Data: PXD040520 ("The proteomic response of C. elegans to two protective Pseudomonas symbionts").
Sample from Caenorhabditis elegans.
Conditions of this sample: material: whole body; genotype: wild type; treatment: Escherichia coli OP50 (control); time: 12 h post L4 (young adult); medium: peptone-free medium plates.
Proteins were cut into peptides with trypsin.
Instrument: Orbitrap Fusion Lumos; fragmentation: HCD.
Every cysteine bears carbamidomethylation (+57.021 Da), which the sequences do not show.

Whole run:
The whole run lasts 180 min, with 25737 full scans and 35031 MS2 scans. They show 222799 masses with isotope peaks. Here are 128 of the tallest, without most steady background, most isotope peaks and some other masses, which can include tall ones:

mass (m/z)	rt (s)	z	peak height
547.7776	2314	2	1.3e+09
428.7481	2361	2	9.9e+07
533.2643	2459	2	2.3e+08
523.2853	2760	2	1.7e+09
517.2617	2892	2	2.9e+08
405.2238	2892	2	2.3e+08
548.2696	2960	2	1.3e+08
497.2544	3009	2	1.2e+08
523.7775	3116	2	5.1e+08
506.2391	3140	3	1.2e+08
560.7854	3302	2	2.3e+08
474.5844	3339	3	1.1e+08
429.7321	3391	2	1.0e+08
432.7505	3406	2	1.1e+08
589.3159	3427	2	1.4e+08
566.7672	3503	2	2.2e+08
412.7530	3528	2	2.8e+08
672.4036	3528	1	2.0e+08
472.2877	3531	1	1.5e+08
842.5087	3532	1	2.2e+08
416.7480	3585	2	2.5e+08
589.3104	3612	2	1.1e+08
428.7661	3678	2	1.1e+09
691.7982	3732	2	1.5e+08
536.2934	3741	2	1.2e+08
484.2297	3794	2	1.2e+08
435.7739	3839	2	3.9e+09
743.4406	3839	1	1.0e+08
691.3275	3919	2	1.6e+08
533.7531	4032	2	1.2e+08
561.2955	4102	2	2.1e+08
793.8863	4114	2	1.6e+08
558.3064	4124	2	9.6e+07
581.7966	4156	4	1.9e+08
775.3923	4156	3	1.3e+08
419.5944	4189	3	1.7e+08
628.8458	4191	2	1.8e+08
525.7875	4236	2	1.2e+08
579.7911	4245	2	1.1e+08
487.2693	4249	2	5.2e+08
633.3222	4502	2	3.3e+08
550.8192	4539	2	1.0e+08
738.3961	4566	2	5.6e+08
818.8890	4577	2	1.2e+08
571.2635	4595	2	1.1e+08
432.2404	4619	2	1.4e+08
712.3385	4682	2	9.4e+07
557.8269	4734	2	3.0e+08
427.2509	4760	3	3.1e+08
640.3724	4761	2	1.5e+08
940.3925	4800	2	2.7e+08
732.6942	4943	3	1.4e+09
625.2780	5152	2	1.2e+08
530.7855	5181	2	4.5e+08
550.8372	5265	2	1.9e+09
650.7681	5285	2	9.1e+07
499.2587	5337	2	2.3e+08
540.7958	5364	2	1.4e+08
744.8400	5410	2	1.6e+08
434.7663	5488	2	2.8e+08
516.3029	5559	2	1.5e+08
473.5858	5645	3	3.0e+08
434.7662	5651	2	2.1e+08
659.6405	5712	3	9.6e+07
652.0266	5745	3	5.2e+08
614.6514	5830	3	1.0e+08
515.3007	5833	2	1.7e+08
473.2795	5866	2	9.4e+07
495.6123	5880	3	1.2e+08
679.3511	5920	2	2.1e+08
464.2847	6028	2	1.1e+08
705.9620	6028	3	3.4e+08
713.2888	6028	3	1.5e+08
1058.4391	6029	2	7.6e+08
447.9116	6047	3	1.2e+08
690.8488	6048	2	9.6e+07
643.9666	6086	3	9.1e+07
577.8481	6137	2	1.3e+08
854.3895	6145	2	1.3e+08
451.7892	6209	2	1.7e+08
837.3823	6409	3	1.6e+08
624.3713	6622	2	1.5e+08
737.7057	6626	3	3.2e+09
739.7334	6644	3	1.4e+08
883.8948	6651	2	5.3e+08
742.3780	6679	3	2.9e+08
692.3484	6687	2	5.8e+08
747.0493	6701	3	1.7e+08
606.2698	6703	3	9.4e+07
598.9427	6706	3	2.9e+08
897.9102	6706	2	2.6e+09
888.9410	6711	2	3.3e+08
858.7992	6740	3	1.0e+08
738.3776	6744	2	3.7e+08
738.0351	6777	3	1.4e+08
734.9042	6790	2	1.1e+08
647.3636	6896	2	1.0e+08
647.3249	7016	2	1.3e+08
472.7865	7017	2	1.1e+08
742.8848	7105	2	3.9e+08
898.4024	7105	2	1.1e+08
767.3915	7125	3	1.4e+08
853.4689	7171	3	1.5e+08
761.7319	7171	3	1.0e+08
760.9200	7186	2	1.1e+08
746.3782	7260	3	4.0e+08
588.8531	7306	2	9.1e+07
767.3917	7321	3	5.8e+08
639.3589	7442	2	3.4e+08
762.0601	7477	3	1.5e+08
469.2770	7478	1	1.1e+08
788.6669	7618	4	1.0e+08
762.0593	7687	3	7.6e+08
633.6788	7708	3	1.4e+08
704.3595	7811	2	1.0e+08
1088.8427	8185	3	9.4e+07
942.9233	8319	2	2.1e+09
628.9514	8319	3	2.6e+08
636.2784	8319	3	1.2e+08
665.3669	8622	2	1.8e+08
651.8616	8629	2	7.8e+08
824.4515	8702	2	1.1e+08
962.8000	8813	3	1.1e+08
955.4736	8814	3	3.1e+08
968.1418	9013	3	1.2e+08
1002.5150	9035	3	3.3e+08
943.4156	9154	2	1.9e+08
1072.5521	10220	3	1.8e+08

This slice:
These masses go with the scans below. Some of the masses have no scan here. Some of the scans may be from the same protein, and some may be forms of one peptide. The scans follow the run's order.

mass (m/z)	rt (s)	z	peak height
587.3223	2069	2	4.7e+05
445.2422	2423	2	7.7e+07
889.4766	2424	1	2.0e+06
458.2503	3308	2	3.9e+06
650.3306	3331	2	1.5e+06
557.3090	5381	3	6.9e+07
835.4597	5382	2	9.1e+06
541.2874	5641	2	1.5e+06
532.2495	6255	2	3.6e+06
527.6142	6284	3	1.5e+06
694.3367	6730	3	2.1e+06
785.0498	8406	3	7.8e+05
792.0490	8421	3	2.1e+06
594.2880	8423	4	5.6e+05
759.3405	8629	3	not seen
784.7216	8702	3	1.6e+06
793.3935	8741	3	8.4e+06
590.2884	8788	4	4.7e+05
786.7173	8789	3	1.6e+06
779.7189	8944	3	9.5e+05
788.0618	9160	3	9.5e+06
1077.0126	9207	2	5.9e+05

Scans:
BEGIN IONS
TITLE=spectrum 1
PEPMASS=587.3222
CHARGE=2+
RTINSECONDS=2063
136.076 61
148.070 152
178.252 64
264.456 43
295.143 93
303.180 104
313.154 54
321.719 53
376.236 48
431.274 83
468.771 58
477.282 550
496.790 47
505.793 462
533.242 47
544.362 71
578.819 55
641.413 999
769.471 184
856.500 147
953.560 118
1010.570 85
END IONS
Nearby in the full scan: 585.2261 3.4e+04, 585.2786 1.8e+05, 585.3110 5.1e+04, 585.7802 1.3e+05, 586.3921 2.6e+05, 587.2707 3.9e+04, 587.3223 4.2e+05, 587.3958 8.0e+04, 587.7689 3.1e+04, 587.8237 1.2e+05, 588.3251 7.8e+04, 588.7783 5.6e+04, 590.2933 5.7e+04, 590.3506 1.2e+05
Assignment: YGPSQPLKGAR (confident, 99%)
Source protein: Adenosylhomocysteinase (ahcy-1, P27604)
Fragment ions:
641.413  y6
477.282  y9^2
505.793  y10^2
769.471  y7
856.500  y8
953.560  y9
303.180  y3
295.143  int(PSQ-H2O)
1010.570  y10
431.274  y4
544.362  y5
136.076  imm. Y
468.771  y9-NH3^2
578.819  parent-NH3^2
313.154  int(PSQ)
496.790  y10-H2O^2
533.242  b5

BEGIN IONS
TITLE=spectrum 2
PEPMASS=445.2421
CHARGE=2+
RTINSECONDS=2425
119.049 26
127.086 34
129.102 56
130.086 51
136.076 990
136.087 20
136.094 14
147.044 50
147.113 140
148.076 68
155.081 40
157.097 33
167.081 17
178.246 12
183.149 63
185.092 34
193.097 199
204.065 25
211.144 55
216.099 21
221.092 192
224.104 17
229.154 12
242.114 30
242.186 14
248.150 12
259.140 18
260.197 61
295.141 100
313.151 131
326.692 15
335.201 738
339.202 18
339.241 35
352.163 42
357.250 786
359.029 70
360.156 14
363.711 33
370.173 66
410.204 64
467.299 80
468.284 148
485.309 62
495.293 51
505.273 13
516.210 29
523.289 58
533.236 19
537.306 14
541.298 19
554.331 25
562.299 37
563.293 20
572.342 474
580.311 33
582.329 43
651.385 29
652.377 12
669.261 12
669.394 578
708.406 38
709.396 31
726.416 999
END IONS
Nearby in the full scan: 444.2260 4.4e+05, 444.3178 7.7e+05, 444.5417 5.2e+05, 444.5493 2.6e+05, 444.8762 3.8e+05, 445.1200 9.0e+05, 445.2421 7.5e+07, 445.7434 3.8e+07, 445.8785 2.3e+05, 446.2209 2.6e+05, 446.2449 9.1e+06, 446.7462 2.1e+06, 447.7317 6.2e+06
Against scan 1, this peptide measures about 284.16 Da lighter. Shared peaks include that scan's b5. Shifted by that mass: that scan's y4 to 147.113 (y1 here), y5 to 260.197 (y2 here), y6 to 357.250 (y3 here), y7 to 485.309 (y4 here), y8 to 572.342 (y5 here).
Assignment: YGPSQPLK (confident, 99%)
Source protein: Adenosylhomocysteinase (ahcy-1, P27604)
Fragment ions:
726.416  y7
136.076  imm. Y
357.250  y3
335.201  y6^2
669.394  y6
572.342  y5
193.097  a2
221.092  b2
468.284  y4-NH3
147.113  y1
313.151  int(PSQ)
295.141  int(PSQ-H2O)
467.299  y4-H2O
370.173  int(GPSQ)
410.204  int(PSQP)
183.149  int(PL-CO)
485.309  y4
260.197  y2
523.289  int(PSQPL)
129.102  y1-H2O
211.144  int(PL)
130.086  y1-NH3
155.081  int(GP)
708.406  y7-H2O
339.241  y3-H2O
185.092  int(PS)
127.086  int(GP-CO)
157.097  int(PS-CO)
363.711  y7^2
709.396  y7-NH3
242.114  int(GPS)
651.385  y6-H2O
516.210  b5-NH3
554.331  y5-H2O
216.099  int(SQ)
533.236  b5
339.202  int(QPL)
167.081  int(PS-H2O)
224.104  int(GPS-H2O)
242.186  y2-H2O

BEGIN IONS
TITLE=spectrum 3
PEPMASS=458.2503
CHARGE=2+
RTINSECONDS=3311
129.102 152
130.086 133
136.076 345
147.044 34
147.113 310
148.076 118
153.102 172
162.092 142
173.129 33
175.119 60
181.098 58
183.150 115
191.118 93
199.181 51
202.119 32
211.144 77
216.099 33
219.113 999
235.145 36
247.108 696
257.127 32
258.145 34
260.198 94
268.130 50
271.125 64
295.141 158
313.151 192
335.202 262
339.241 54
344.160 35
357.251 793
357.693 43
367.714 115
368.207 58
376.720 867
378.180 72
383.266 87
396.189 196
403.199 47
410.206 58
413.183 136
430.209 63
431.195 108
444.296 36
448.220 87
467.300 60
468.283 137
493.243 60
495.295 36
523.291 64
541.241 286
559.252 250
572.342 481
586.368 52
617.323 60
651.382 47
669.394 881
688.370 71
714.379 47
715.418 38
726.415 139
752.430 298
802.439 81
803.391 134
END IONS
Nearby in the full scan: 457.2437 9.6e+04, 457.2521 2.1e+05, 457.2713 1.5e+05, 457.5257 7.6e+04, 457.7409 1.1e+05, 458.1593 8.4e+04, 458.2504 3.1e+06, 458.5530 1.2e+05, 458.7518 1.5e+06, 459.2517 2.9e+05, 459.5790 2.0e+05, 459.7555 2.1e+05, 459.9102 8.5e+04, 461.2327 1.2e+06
Compared with scan 2, the neutral mass is about 26.02 Da heavier. Shared peaks include that scan's y1, y2, y3, y5, y6, y6^2 and y7. Moved by the same mass: that scan's b2 to 247.108, b5 to 559.252.
Assignment: (+26.02)-YGPSQPLK (fairly confident, 85%); alternatively something unlisted (doubtful, 15%)
Source protein: Adenosylhomocysteinase (ahcy-1, P27604)
Fragment ions:
219.113  a2
669.394  y6
357.251  y3
247.108  b2
572.342  y5
136.076  imm. Y
147.113  y1
541.241  b5-H2O
335.202  y6^2
559.252  b5
313.151  int(PSQ)
295.141  int(PSQ-H2O)
129.102  y1-H2O
162.092  a1
726.415  y7
468.283  y4-NH3
413.183  b4-H2O
130.086  y1-NH3
183.150  int(PL-CO)
431.195  b4
260.198  y2
211.144  int(PL)
523.291  int(PSQPL)
467.300  y4-H2O
410.206  int(PSQP)
339.241  y3-H2O
651.382  y6-H2O
403.199  a4
344.160  b3
216.099  int(SQ)

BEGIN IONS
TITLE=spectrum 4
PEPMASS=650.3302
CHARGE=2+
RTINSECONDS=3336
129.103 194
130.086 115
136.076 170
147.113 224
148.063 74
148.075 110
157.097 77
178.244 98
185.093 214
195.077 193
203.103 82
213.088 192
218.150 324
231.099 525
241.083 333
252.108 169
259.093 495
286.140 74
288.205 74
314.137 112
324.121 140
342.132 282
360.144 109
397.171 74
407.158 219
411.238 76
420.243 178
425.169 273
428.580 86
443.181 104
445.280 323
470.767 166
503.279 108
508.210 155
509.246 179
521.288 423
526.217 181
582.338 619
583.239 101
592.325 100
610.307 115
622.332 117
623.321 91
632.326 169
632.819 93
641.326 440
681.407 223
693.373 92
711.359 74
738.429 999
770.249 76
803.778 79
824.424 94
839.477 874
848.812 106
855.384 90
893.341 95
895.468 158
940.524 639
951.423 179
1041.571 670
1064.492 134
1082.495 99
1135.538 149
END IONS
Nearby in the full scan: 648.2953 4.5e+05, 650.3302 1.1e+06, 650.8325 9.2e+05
Assignment: EETTTGVHNLAK (confident, 99%)
Source protein: Adenosylhomocysteinase (ahcy-1, P27604)
Fragment ions:
738.429  y7
839.477  y8
1041.571  y10
940.524  y9
582.338  y5
231.099  a2
259.093  b2
641.326  parent-H2O^2
521.288  y10^2
241.083  b2-H2O
218.150  y2
445.280  y4
342.132  b3-H2O
147.113  y1
681.407  y6
185.093  int(TT-H2O)
129.103  y1-H2O
951.423  b9-H2O
420.243  y8^2
252.108  int(HN)
470.767  y9^2
1135.538  b11-H2O
1064.492  b10-H2O
130.086  y1-NH3
360.144  b3
443.181  b4-H2O
855.384  b8
203.103  int(TT)
157.097  int(GV)
411.238  y8-H2O^2

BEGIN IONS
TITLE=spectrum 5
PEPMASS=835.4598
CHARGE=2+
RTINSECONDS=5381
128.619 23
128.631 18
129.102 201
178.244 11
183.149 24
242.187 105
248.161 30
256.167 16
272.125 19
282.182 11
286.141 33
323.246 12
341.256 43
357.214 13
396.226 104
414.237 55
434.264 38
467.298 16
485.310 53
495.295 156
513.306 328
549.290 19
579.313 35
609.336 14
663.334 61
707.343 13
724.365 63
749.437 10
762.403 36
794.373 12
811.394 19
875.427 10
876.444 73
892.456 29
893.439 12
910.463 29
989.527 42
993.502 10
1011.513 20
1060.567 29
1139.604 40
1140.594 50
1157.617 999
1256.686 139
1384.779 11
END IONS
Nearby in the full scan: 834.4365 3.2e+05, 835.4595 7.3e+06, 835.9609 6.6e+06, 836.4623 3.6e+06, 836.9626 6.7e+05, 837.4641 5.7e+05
Assignment: GDLKVPAINVNDSVTK (confident, 99%)
Source protein: Adenosylhomocysteinase (ahcy-1, P27604)
Fragment ions:
1157.617  y11
513.306  b5
129.102  y1-H2O
495.295  b5-H2O
1256.686  y12
242.187  int(LK)
396.226  b4-H2O
876.444  y8
663.334  y6
414.237  b4
485.310  a5
1140.594  y11-NH3
341.256  int(LKV)
989.527  y9
1139.604  y11-H2O
434.264  y4
762.403  y7
579.313  y11^2
286.141  b3
248.161  y2
1060.567  y10
549.290  y5
609.336  int(PAINVN)
357.214  int(DLK)
282.182  int(PAI)
1384.779  y13
749.437  y14^2

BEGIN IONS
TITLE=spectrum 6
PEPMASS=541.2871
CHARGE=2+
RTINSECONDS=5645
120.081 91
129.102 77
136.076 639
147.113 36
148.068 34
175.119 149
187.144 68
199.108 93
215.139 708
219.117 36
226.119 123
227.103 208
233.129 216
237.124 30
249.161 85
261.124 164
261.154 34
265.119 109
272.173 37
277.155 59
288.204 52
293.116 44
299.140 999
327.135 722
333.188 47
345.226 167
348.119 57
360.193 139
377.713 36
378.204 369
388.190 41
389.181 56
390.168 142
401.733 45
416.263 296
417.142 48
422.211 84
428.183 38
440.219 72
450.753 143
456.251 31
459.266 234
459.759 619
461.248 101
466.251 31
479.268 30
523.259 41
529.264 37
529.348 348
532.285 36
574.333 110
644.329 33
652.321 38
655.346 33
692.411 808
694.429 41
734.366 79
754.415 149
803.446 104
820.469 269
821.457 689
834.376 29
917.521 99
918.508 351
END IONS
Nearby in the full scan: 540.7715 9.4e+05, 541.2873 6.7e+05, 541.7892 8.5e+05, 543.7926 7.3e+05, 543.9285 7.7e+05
Assignment: YPQ(+0.98)YLAGIR (confident, 99%)
Source protein: Adenosylhomocysteinase (ahcy-1, P27604)
Fragment ions:
692.411  y6
821.457  y7
136.076  imm. Y
459.759  y8^2
918.508  y8
529.348  y5
416.263  y4
233.129  a2
227.103  int(PQ(+0.98))
345.226  y3
261.124  b2
175.119  y1
390.168  b3
265.119  int(Q(+0.98)Y-CO)
199.108  int(PQ(+0.98)-CO)
249.161  int(YL-CO)
277.155  int(YL)
288.204  y2
293.116  int(Q(+0.98)Y)
532.285  parent-H2O^2

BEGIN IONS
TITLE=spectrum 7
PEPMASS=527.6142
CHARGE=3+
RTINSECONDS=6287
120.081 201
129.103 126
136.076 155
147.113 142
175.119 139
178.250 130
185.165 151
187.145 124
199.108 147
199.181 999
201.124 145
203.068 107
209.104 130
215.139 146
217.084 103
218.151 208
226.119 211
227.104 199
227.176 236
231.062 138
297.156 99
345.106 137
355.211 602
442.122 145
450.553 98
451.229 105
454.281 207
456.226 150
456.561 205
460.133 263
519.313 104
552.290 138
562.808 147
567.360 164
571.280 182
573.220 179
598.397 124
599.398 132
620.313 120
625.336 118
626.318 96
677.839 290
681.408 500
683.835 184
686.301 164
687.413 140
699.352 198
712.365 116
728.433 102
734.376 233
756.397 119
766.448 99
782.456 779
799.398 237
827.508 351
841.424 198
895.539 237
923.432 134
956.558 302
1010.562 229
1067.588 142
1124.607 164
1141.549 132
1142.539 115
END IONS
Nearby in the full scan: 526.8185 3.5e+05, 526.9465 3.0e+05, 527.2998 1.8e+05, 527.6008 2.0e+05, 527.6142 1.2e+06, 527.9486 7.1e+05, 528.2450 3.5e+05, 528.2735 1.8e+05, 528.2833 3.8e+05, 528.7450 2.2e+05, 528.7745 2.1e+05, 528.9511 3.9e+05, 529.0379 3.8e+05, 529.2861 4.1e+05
Assignment: ILDDGGDLTNLVHAK (confident, 99%)
Source protein: Adenosylhomocysteinase (ahcy-1, P27604)
Fragment ions:
199.181  a2
782.456  y7
355.211  y3
681.408  y6
677.839  y13^2
799.398  b8
895.539  y8
227.176  b2
734.376  y14^2
1010.562  y9
218.151  y2
454.281  y4
571.280  b6
1124.607  y11
567.360  y5
686.301  b7
562.808  y11^2
215.139  int(LT)
201.124  y2-NH3
147.113  y1
1067.588  y10
231.062  int(DD)
345.106  int(DDGG)
209.104  int(HA)
129.103  y1-H2O
187.145  int(LT-CO)
620.313  y12^2
203.068  int(DD-CO)

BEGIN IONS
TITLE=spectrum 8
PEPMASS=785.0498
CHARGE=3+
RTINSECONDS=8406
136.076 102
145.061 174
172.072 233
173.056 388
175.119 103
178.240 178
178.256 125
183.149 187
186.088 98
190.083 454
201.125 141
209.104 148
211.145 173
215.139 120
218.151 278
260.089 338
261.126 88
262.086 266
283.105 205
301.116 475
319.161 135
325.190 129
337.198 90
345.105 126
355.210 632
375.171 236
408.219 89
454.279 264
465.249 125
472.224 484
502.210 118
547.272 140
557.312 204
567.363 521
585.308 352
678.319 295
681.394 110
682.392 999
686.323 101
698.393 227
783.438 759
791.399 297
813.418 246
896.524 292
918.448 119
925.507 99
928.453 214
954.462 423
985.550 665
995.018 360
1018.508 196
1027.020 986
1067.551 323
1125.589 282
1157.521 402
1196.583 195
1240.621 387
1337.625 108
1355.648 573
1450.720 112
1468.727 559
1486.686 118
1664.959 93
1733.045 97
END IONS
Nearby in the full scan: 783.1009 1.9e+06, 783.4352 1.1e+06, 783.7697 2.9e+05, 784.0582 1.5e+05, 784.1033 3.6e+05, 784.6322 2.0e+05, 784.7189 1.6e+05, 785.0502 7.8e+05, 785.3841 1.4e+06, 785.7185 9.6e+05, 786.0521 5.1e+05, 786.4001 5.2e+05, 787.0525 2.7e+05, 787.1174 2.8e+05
Compared with scan 7, this peptide measures about 772.31 Da heavier. Recurring here: that scan's y2, y3, y4 and y5.
Assignment: DGQPLNM(+15.99)ILDDGGDLTN(+0.98)LVHAK (fairly confident, 85%); alternatively DGQP(+15.99)LNMILDDGGDLTN(+0.98)LVHAK (doubtful, 10%)
Same sequence; the site is what is uncertain.
Source protein: Adenosylhomocysteinase (ahcy-1, P27604)
Fragment ions for the first candidate:
682.392  y6
1027.020  y19^2
783.438  y7
355.210  y3
1355.648  y13
1468.727  y14
567.363  y5
472.224  int(PLNM(+15.99))
301.116  b3
173.056  b2
1240.621  y12
995.018  y19-CH4SO^2
585.308  int(PLNM(+15.99)I)
896.524  y8
1125.589  y11
218.151  y2
262.086  int(NM(+15.99))
454.279  y4
375.171  int(LNM(+15.99))
698.393  int(PLNM(+15.99)IL)
283.105  b3-H2O
1018.508  y19-NH3^2
183.149  int(PL-CO)
145.061  a2
211.145  int(PL)
209.104  int(HA)
201.125  y2-NH3
325.190  int(PLN)
345.105  int(DDGG)
465.249  int(N(+0.98)LVH)
215.139  int(LT)
1450.720  y14-H2O
186.088  int(GQ)
337.198  y3-H2O
261.126  int(M(+15.99)I)

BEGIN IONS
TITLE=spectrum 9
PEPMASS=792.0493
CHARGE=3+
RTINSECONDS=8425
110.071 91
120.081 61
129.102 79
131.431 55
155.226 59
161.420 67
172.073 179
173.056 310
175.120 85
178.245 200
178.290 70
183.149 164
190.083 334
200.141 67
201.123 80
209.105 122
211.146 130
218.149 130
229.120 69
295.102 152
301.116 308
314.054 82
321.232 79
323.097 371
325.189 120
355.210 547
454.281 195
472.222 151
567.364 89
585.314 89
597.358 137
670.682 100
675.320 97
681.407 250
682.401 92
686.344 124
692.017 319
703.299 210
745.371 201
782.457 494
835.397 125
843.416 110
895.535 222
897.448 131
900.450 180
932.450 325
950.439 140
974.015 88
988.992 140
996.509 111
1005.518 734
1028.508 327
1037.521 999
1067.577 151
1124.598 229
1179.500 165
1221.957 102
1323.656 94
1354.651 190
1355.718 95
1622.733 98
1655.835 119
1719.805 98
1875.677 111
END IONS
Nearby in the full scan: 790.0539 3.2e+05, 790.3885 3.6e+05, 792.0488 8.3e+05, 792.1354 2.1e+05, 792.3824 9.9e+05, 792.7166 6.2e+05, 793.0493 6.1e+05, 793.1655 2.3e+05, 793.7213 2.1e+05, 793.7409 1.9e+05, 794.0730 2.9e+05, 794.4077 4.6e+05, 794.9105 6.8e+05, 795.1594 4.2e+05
Relative to scan 8, this peptide measures about 21.00 Da heavier. The peaks in common include that scan's b2, b3, y2, y3, y4 and y5. Shifted by that mass, divided by the ion's charge: that scan's y19^2 to 1037.521.
Assignment: DGQPLNM(+15.99)ILDDGGDLTNLVHAK plus a sodium ion in place of a proton (+21.982 Da), site not determined (fairly confident, 90%)
Source protein: Adenosylhomocysteinase (ahcy-1, P27604)
Fragment ions:
1037.521  y19^2
1005.518  y19-CH4SO^2
355.210  y3
782.457  y7
1028.508  y19-H2O^2
932.450  y17^2
692.017  y19^3
173.056  b2
301.116  b3
681.407  y6
1124.598  y11
895.535  y8
745.371  y14^2
454.281  y4
900.450  y17-CH4SO^2
183.149  int(PL-CO)
1067.577  y10
472.222  int(PLNM(+15.99))
988.992  y18^2
211.146  int(PL)
218.149  y2
209.105  int(HA)
325.189  int(PLN)
110.071  imm. H
567.364  y5
201.123  y2-NH3
129.102  y1-H2O
229.120  int(DL)
200.141  y2-H2O

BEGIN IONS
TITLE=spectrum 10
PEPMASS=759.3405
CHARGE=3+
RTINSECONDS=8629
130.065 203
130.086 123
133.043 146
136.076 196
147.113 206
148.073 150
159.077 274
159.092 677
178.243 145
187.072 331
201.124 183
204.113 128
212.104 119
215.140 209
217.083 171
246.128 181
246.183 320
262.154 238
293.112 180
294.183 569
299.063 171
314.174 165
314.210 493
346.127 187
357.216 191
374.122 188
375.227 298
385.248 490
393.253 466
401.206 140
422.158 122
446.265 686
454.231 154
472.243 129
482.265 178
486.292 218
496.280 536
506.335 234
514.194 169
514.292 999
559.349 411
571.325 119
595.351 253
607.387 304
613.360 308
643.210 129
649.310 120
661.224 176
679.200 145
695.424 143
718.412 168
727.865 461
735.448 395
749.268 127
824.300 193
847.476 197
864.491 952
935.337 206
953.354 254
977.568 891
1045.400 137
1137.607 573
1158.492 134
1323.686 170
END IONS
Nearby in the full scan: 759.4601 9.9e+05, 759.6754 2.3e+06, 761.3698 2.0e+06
Assignment: GETDEEYEWCIEQTIVFK (confident, 99%)
Source protein: Adenosylhomocysteinase (ahcy-1, P27604)
Fragment ions:
864.491  y7
977.568  y8
159.092  imm. W
1137.607  y9
294.183  y2
314.210  int(TIV)
393.253  y3
735.448  y6
187.072  b2
607.387  y5
159.077  a2
953.354  b8
506.335  y4
215.140  int(TI)
147.113  y1
935.337  b8-H2O
847.476  y7-NH3
136.076  imm. Y
824.300  b7
374.122  int(DEE)
346.127  int(ETD)
661.224  b6
217.083  int(TD)
1323.686  y10
718.412  y6-NH3
133.043  imm. C(cam)
472.243  int(IEQT)
130.086  y1-NH3
422.158  int(EEY)

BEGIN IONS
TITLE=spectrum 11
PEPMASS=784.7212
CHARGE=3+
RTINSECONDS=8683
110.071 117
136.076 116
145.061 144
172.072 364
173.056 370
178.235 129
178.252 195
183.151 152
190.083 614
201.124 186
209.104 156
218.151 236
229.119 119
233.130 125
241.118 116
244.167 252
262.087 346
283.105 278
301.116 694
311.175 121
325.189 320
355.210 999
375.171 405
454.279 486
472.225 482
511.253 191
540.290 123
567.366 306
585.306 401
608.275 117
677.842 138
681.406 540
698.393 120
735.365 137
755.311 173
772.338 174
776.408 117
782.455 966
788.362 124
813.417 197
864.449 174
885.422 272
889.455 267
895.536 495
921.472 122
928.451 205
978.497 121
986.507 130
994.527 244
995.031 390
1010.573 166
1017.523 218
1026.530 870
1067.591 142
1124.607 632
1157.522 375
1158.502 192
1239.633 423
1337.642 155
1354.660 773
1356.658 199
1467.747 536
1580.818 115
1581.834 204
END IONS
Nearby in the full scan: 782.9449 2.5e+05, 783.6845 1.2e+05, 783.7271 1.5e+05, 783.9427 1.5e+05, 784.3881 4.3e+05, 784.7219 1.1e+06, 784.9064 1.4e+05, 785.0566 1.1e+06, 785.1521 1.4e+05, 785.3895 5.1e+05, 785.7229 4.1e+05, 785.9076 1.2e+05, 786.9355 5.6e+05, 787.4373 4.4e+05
Against scan 8, the neutral mass is about 0.99 Da lighter. The peaks in common include that scan's b2, b3, y2, y3, y4 and y5. Moved by the same mass: that scan's y6 to 681.406, y7 to 782.455, y8 to 895.536, y11 to 1124.607, y12 to 1239.633.
Assignment: DGQPLNM(+15.99)ILDDGGDLTNLVHAK (confident, 99%)
Source protein: Adenosylhomocysteinase (ahcy-1, P27604)
Fragment ions:
355.210  y3
782.455  y7
1026.530  y19^2
1354.660  y13
301.116  b3
1124.607  y11
681.406  y6
1467.747  y14
895.536  y8
454.279  y4
472.225  int(PLNM(+15.99))
1239.633  y12
375.171  int(LNM(+15.99))
585.306  int(PLNM(+15.99)I)
995.031  y19-CH4SO^2 isotope
173.056  b2
262.087  int(NM(+15.99))
325.189  int(PLN)
567.366  y5
283.105  b3-H2O
885.422  b8
994.527  y19-CH4SO^2
218.151  y2
1017.523  y19-H2O^2
1581.834  y15 isotope
511.253  b5
201.124  y2-NH3
864.449  y16^2
772.338  b7
755.311  b7-NH3
1010.573  y9
209.104  int(HA)
1337.642  y13-NH3
145.061  a2
1067.591  y10
677.842  y13^2
921.472  y17^2
698.393  int(PLNM(+15.99)IL)
229.119  int(LD)
608.275  b6-NH3
110.071  imm. H
1580.818  y15

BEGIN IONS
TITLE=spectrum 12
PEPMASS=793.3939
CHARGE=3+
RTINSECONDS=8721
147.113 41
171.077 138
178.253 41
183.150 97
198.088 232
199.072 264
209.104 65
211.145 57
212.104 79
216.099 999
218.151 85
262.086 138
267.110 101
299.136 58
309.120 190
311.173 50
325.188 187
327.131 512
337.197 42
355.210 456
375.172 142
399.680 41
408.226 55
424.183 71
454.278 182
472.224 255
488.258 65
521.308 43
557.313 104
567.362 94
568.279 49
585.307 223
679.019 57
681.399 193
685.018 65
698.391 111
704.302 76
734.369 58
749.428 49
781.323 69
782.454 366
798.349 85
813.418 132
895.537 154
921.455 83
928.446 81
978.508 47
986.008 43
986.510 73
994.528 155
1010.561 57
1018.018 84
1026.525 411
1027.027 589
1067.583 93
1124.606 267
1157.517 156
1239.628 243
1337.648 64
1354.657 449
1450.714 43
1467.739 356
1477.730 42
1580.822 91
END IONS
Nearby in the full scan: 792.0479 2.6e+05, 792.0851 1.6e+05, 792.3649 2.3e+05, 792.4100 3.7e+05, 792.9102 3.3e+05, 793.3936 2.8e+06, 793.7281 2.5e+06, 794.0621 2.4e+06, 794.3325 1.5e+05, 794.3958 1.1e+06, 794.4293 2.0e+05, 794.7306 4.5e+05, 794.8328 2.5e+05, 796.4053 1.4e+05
Against scan 11, this peptide measures about 26.02 Da heavier. The peaks in common include scan 11's y10, y11, y12, y13, y14, y15, y17^2 and y19^2. Shifted by that mass: that scan's b2 to 199.072, b3 to 327.131, b7 to 798.349.
Assignment: (+26.02)-DGQPLNM(+15.99)ILDDGGDLTNLVHAK (fairly confident, 85%); alternatively something unlisted (doubtful, 15%)
Source protein: Adenosylhomocysteinase (ahcy-1, P27604)
Fragment ions:
216.099  int(TN)
1027.027  y19^2 isotope
327.131  b3
355.210  y3
1354.657  y13
1026.525  y19^2
782.454  y7
1467.739  y14
1124.606  y11
199.072  b2
472.224  int(PLNM(+15.99))
1239.628  y12
198.088  int(TN-H2O)
585.307  int(PLNM(+15.99)I)
681.399  y6
309.120  b3-H2O
325.188  int(PLN)
454.278  y4
994.528  y19-CH4SO^2
895.537  y8
375.172  int(LNM(+15.99))
262.086  int(NM(+15.99))
171.077  a2
698.391  int(PLNM(+15.99)IL)
183.150  int(PL-CO)
567.362  y5
1067.583  y10
1580.822  y15
218.151  y2
798.349  b7
1018.018  y19-NH3^2
921.455  y17^2
424.183  b4
781.323  b7-NH3
209.104  int(HA)
488.258  int(LNM(+15.99)I)
1337.648  y13-NH3
734.369  y14^2
299.136  a3
211.145  int(PL)
1010.561  y9
1450.714  y14-NH3
337.197  y3-H2O
147.113  y1

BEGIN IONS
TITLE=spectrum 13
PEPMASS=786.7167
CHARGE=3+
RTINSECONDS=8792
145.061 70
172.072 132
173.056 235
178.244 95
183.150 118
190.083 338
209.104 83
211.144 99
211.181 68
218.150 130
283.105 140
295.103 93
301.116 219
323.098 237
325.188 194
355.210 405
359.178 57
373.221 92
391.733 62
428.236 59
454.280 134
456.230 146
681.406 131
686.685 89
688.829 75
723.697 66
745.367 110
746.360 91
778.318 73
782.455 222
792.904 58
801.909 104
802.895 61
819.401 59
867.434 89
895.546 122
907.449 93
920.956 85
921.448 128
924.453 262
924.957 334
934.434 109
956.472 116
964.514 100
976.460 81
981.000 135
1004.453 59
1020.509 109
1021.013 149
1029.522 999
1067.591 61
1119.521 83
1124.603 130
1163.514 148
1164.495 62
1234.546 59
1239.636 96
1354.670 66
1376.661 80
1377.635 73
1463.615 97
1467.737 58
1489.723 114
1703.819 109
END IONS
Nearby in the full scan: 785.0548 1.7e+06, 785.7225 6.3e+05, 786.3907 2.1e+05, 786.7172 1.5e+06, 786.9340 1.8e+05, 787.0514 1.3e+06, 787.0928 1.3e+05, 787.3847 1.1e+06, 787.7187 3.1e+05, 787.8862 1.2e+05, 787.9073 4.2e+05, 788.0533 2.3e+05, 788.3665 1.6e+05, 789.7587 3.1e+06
Compared with scan 9, this peptide measures about 16.00 Da lighter. Recurring here: that scan's y3, y4, y6, y7, y8, y10, y11 and y14^2. Moved by the same mass, divided by the ion's charge: scan 9's y17^2 to 924.453, y18^2 to 981.000, y19^2 to 1029.522, y19^3 to 686.685.
Assignment: DGQPLNMILDDGGDLTNLVHAK and a sodium ion in place of a proton (+21.982 Da), position not fixed by the fragments (fairly confident, 90%)
Source protein: Adenosylhomocysteinase (ahcy-1, P27604)
Fragment ions:
1029.522  y19^2
355.210  y3
924.957  y17^2 isotope
924.453  y17^2
173.056  b2
782.455  y7
301.116  b3
325.188  int(PLN)
1021.013  y19-NH3^2
456.230  int(PLNM)
283.105  b3-H2O
981.000  y18^2
454.280  y4
681.406  y6
218.150  y2
1124.603  y11
895.546  y8
183.150  int(PL-CO)
1489.723  y14
745.367  y14^2
1020.509  y19-H2O^2
801.909  y15^2
211.144  int(PL)
1463.615  b14
1239.636  y12
686.685  y19^3
867.434  y16^2
1119.521  b10
209.104  int(HA)
1376.661  y13
688.829  y13^2
145.061  a2
391.733  y7^2
1067.591  y10
1234.546  b11
792.904  y15-H2O^2
359.178  int(LNM)

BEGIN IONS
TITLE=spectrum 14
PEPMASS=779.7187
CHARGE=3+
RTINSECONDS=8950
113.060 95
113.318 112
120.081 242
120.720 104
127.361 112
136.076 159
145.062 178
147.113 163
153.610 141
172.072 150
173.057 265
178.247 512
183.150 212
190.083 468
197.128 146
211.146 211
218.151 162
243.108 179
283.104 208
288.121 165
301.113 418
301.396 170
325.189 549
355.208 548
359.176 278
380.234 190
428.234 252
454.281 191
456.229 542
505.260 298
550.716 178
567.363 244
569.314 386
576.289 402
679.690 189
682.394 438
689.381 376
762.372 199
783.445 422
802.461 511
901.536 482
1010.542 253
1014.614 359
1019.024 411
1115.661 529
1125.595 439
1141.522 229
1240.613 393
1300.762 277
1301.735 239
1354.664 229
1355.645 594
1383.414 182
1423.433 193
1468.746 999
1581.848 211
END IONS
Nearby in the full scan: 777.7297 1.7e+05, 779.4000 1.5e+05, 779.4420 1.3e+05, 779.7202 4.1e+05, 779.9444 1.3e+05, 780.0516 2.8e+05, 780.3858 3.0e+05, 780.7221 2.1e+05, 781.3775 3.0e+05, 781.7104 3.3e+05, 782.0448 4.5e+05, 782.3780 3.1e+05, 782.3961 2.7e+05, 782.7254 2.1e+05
Relative to scan 8, the neutral mass is about 15.99 Da lighter. Shared peaks include that scan's y4, y5, y6, y7, y11, y12, y13 and y14. Moved by the same mass, divided by the ion's charge: scan 8's y19^2 to 1019.024.
Assignment: DGQPLNMILDDGGDLTN(+0.98)LVHAK (confident, 99%)
Source protein: Adenosylhomocysteinase (ahcy-1, P27604)
Fragment ions:
1468.746  y14
1355.645  y13
325.189  int(PLN)
355.208  y3
456.229  int(PLNM)
1125.595  y11
682.394  y6
783.445  y7
301.113  b3
1019.024  y19^2
1240.613  y12
569.314  int(PLNMI)
359.176  int(LNM)
173.057  b2
567.363  y5
283.104  b3-H2O
454.281  y4
679.690  y19^3
145.062  a2
147.113  y1
218.151  y2

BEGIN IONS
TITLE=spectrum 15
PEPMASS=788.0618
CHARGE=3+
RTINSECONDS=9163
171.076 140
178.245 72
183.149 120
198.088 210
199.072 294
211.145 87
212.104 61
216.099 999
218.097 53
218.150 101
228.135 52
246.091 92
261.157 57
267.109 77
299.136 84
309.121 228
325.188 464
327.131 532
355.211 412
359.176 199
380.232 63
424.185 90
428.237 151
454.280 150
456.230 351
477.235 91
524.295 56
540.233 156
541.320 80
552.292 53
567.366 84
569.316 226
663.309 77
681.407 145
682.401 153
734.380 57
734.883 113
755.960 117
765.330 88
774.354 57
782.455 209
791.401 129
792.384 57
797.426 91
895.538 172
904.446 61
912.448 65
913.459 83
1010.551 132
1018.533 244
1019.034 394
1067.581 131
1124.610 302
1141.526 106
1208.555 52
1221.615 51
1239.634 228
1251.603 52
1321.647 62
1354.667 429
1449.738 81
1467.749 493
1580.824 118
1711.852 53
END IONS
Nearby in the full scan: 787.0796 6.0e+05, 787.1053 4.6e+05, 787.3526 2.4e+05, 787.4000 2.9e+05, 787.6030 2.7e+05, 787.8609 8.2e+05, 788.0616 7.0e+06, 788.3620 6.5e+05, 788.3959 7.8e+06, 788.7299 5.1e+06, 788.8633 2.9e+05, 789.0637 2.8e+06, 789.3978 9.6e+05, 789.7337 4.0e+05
Compared with scan 12, the neutral mass is about 16.00 Da lighter. Recurring here: scan 12's y8, y10, y11, y12, y13, y14, y14^2 and y15. Shifted by that mass, divided by the ion's charge: scan 12's y17^2 to 913.459, y19^2 to 1018.533.
Assignment: (+26.02)-DGQPLNMILDDGGDLTNLVHAK (leaning, 80%); alternatively something unlisted (doubtful, 20%)
Source protein: Adenosylhomocysteinase (ahcy-1, P27604), if the peptide is right
Fragment ions:
216.099  int(TN)
327.131  b3
1467.749  y14
325.188  int(PLN)
1354.667  y13
355.211  y3
1019.034  y19^2 isotope
456.230  int(PLNM)
1124.610  y11
199.072  b2
1018.533  y19^2
309.121  b3-H2O
1239.634  y12
569.316  int(PLNMI)
198.088  int(TN-H2O)
782.455  y7
359.176  int(LNM)
895.538  y8
682.401  int(PLNMIL)
454.280  y4
681.407  y6
171.076  a2
1067.581  y10
183.149  int(PL-CO)
1580.824  y15
218.150  y2
246.091  int(NM)
424.185  b4
765.330  b7-NH3
211.145  int(PL)
299.136  a3
567.366  y5
913.459  y17^2
1449.738  y14-H2O
734.380  y14^2
218.097  int(NM-CO)
228.135  int(LN)
1221.615  y12-H2O

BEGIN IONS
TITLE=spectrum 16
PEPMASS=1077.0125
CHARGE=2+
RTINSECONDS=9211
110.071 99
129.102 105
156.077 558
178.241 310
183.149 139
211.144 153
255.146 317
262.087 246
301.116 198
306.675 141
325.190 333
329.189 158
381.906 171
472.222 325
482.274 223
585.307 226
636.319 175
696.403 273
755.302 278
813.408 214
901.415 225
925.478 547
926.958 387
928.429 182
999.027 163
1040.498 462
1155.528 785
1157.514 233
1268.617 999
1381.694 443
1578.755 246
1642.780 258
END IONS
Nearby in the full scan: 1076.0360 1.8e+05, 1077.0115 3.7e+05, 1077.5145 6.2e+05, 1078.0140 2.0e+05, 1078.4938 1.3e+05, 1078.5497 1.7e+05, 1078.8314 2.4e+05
Compared with scan 11, this peptide measures about 199.13 Da lighter. Shared peaks include that scan's b3. Shifted by that mass: scan 11's y3 to 156.077 (y1 here), y4 to 255.146 (y2 here), y6 to 482.274 (y4 here), y8 to 696.403 (y6 here), y11 to 925.478 (y9 here).
Assignment: DGQPLNM(+15.99)ILDDGGDLTNLVH (confident, 98%)
Source protein: Adenosylhomocysteinase (ahcy-1, P27604)
Fragment ions:
1268.617  y12
1155.528  y11
156.077  y1
925.478  y9
1040.498  y10
1381.694  y13
926.958  y17^2
325.190  int(PLN)
472.222  int(PLNM(+15.99))
255.146  y2
755.302  b7-NH3
696.403  y6
1642.780  y15
262.087  int(NM(+15.99))
585.307  int(PLNM(+15.99)I)
482.274  y4
301.116  b3
211.144  int(PL)
183.149  int(PL-CO)
110.071  imm. H

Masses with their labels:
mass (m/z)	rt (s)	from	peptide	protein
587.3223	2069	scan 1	YGPSQPLKGAR	ahcy-1
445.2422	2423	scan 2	YGPSQPLK	ahcy-1
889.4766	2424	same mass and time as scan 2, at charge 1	YGPSQPLK	ahcy-1
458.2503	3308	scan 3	(+26.02)-YGPSQPLK	ahcy-1
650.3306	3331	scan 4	EETTTGVHNLAK	ahcy-1
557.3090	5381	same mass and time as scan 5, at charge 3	GDLKVPAINVNDSVTK	ahcy-1
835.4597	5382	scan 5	GDLKVPAINVNDSVTK	ahcy-1
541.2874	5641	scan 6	YPQ(+0.98)YLAGIR	ahcy-1
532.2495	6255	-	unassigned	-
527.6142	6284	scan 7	ILDDGGDLTNLVHAK	ahcy-1
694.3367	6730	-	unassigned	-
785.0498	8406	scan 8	DGQPLNM(+15.99)ILDDGGDLTN(+0.98)LVHAK (site uncertain)	ahcy-1
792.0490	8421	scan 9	DGQPLNM(+15.99)ILDDGGDLTNLVHAK + a sodium ion in place of a proton (+21.982 Da) (site open)	ahcy-1
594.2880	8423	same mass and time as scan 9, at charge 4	DGQPLNM(+15.99)ILDDGGDLTNLVHAK and a sodium ion in place of a proton (+21.982 Da), position not fixed by the fragments	ahcy-1
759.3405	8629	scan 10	GETDEEYEWCIEQTIVFK	ahcy-1
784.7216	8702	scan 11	DGQPLNM(+15.99)ILDDGGDLTNLVHAK	ahcy-1
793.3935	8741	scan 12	(+26.02)-DGQPLNM(+15.99)ILDDGGDLTNLVHAK	ahcy-1
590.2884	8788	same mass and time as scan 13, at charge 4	DGQPLNMILDDGGDLTNLVHAK with a sodium ion in place of a proton (+21.982 Da) (unlocalised)	ahcy-1
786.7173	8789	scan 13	DGQPLNMILDDGGDLTNLVHAK and a sodium ion in place of a proton (+21.982 Da), position not fixed by the fragments	ahcy-1
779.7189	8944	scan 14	DGQPLNMILDDGGDLTN(+0.98)LVHAK	ahcy-1
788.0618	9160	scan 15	(+26.02)-DGQPLNMILDDGGDLTNLVHAK (uncertain)	ahcy-1, if the peptide is right
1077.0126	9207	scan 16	DGQPLNM(+15.99)ILDDGGDLTNLVH	ahcy-1

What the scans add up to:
- Scans 1, 2, 3, 4, 5, 6, 7, 8, 9, 10, 11, 12, 13, 14 and 16: 9 peptides of Adenosylhomocysteinase (ahcy-1, P27604). These scans cover residues 40-50, 105-153, 157-168 and 173-188 of its 437 residues. Scan 15 may belong here too.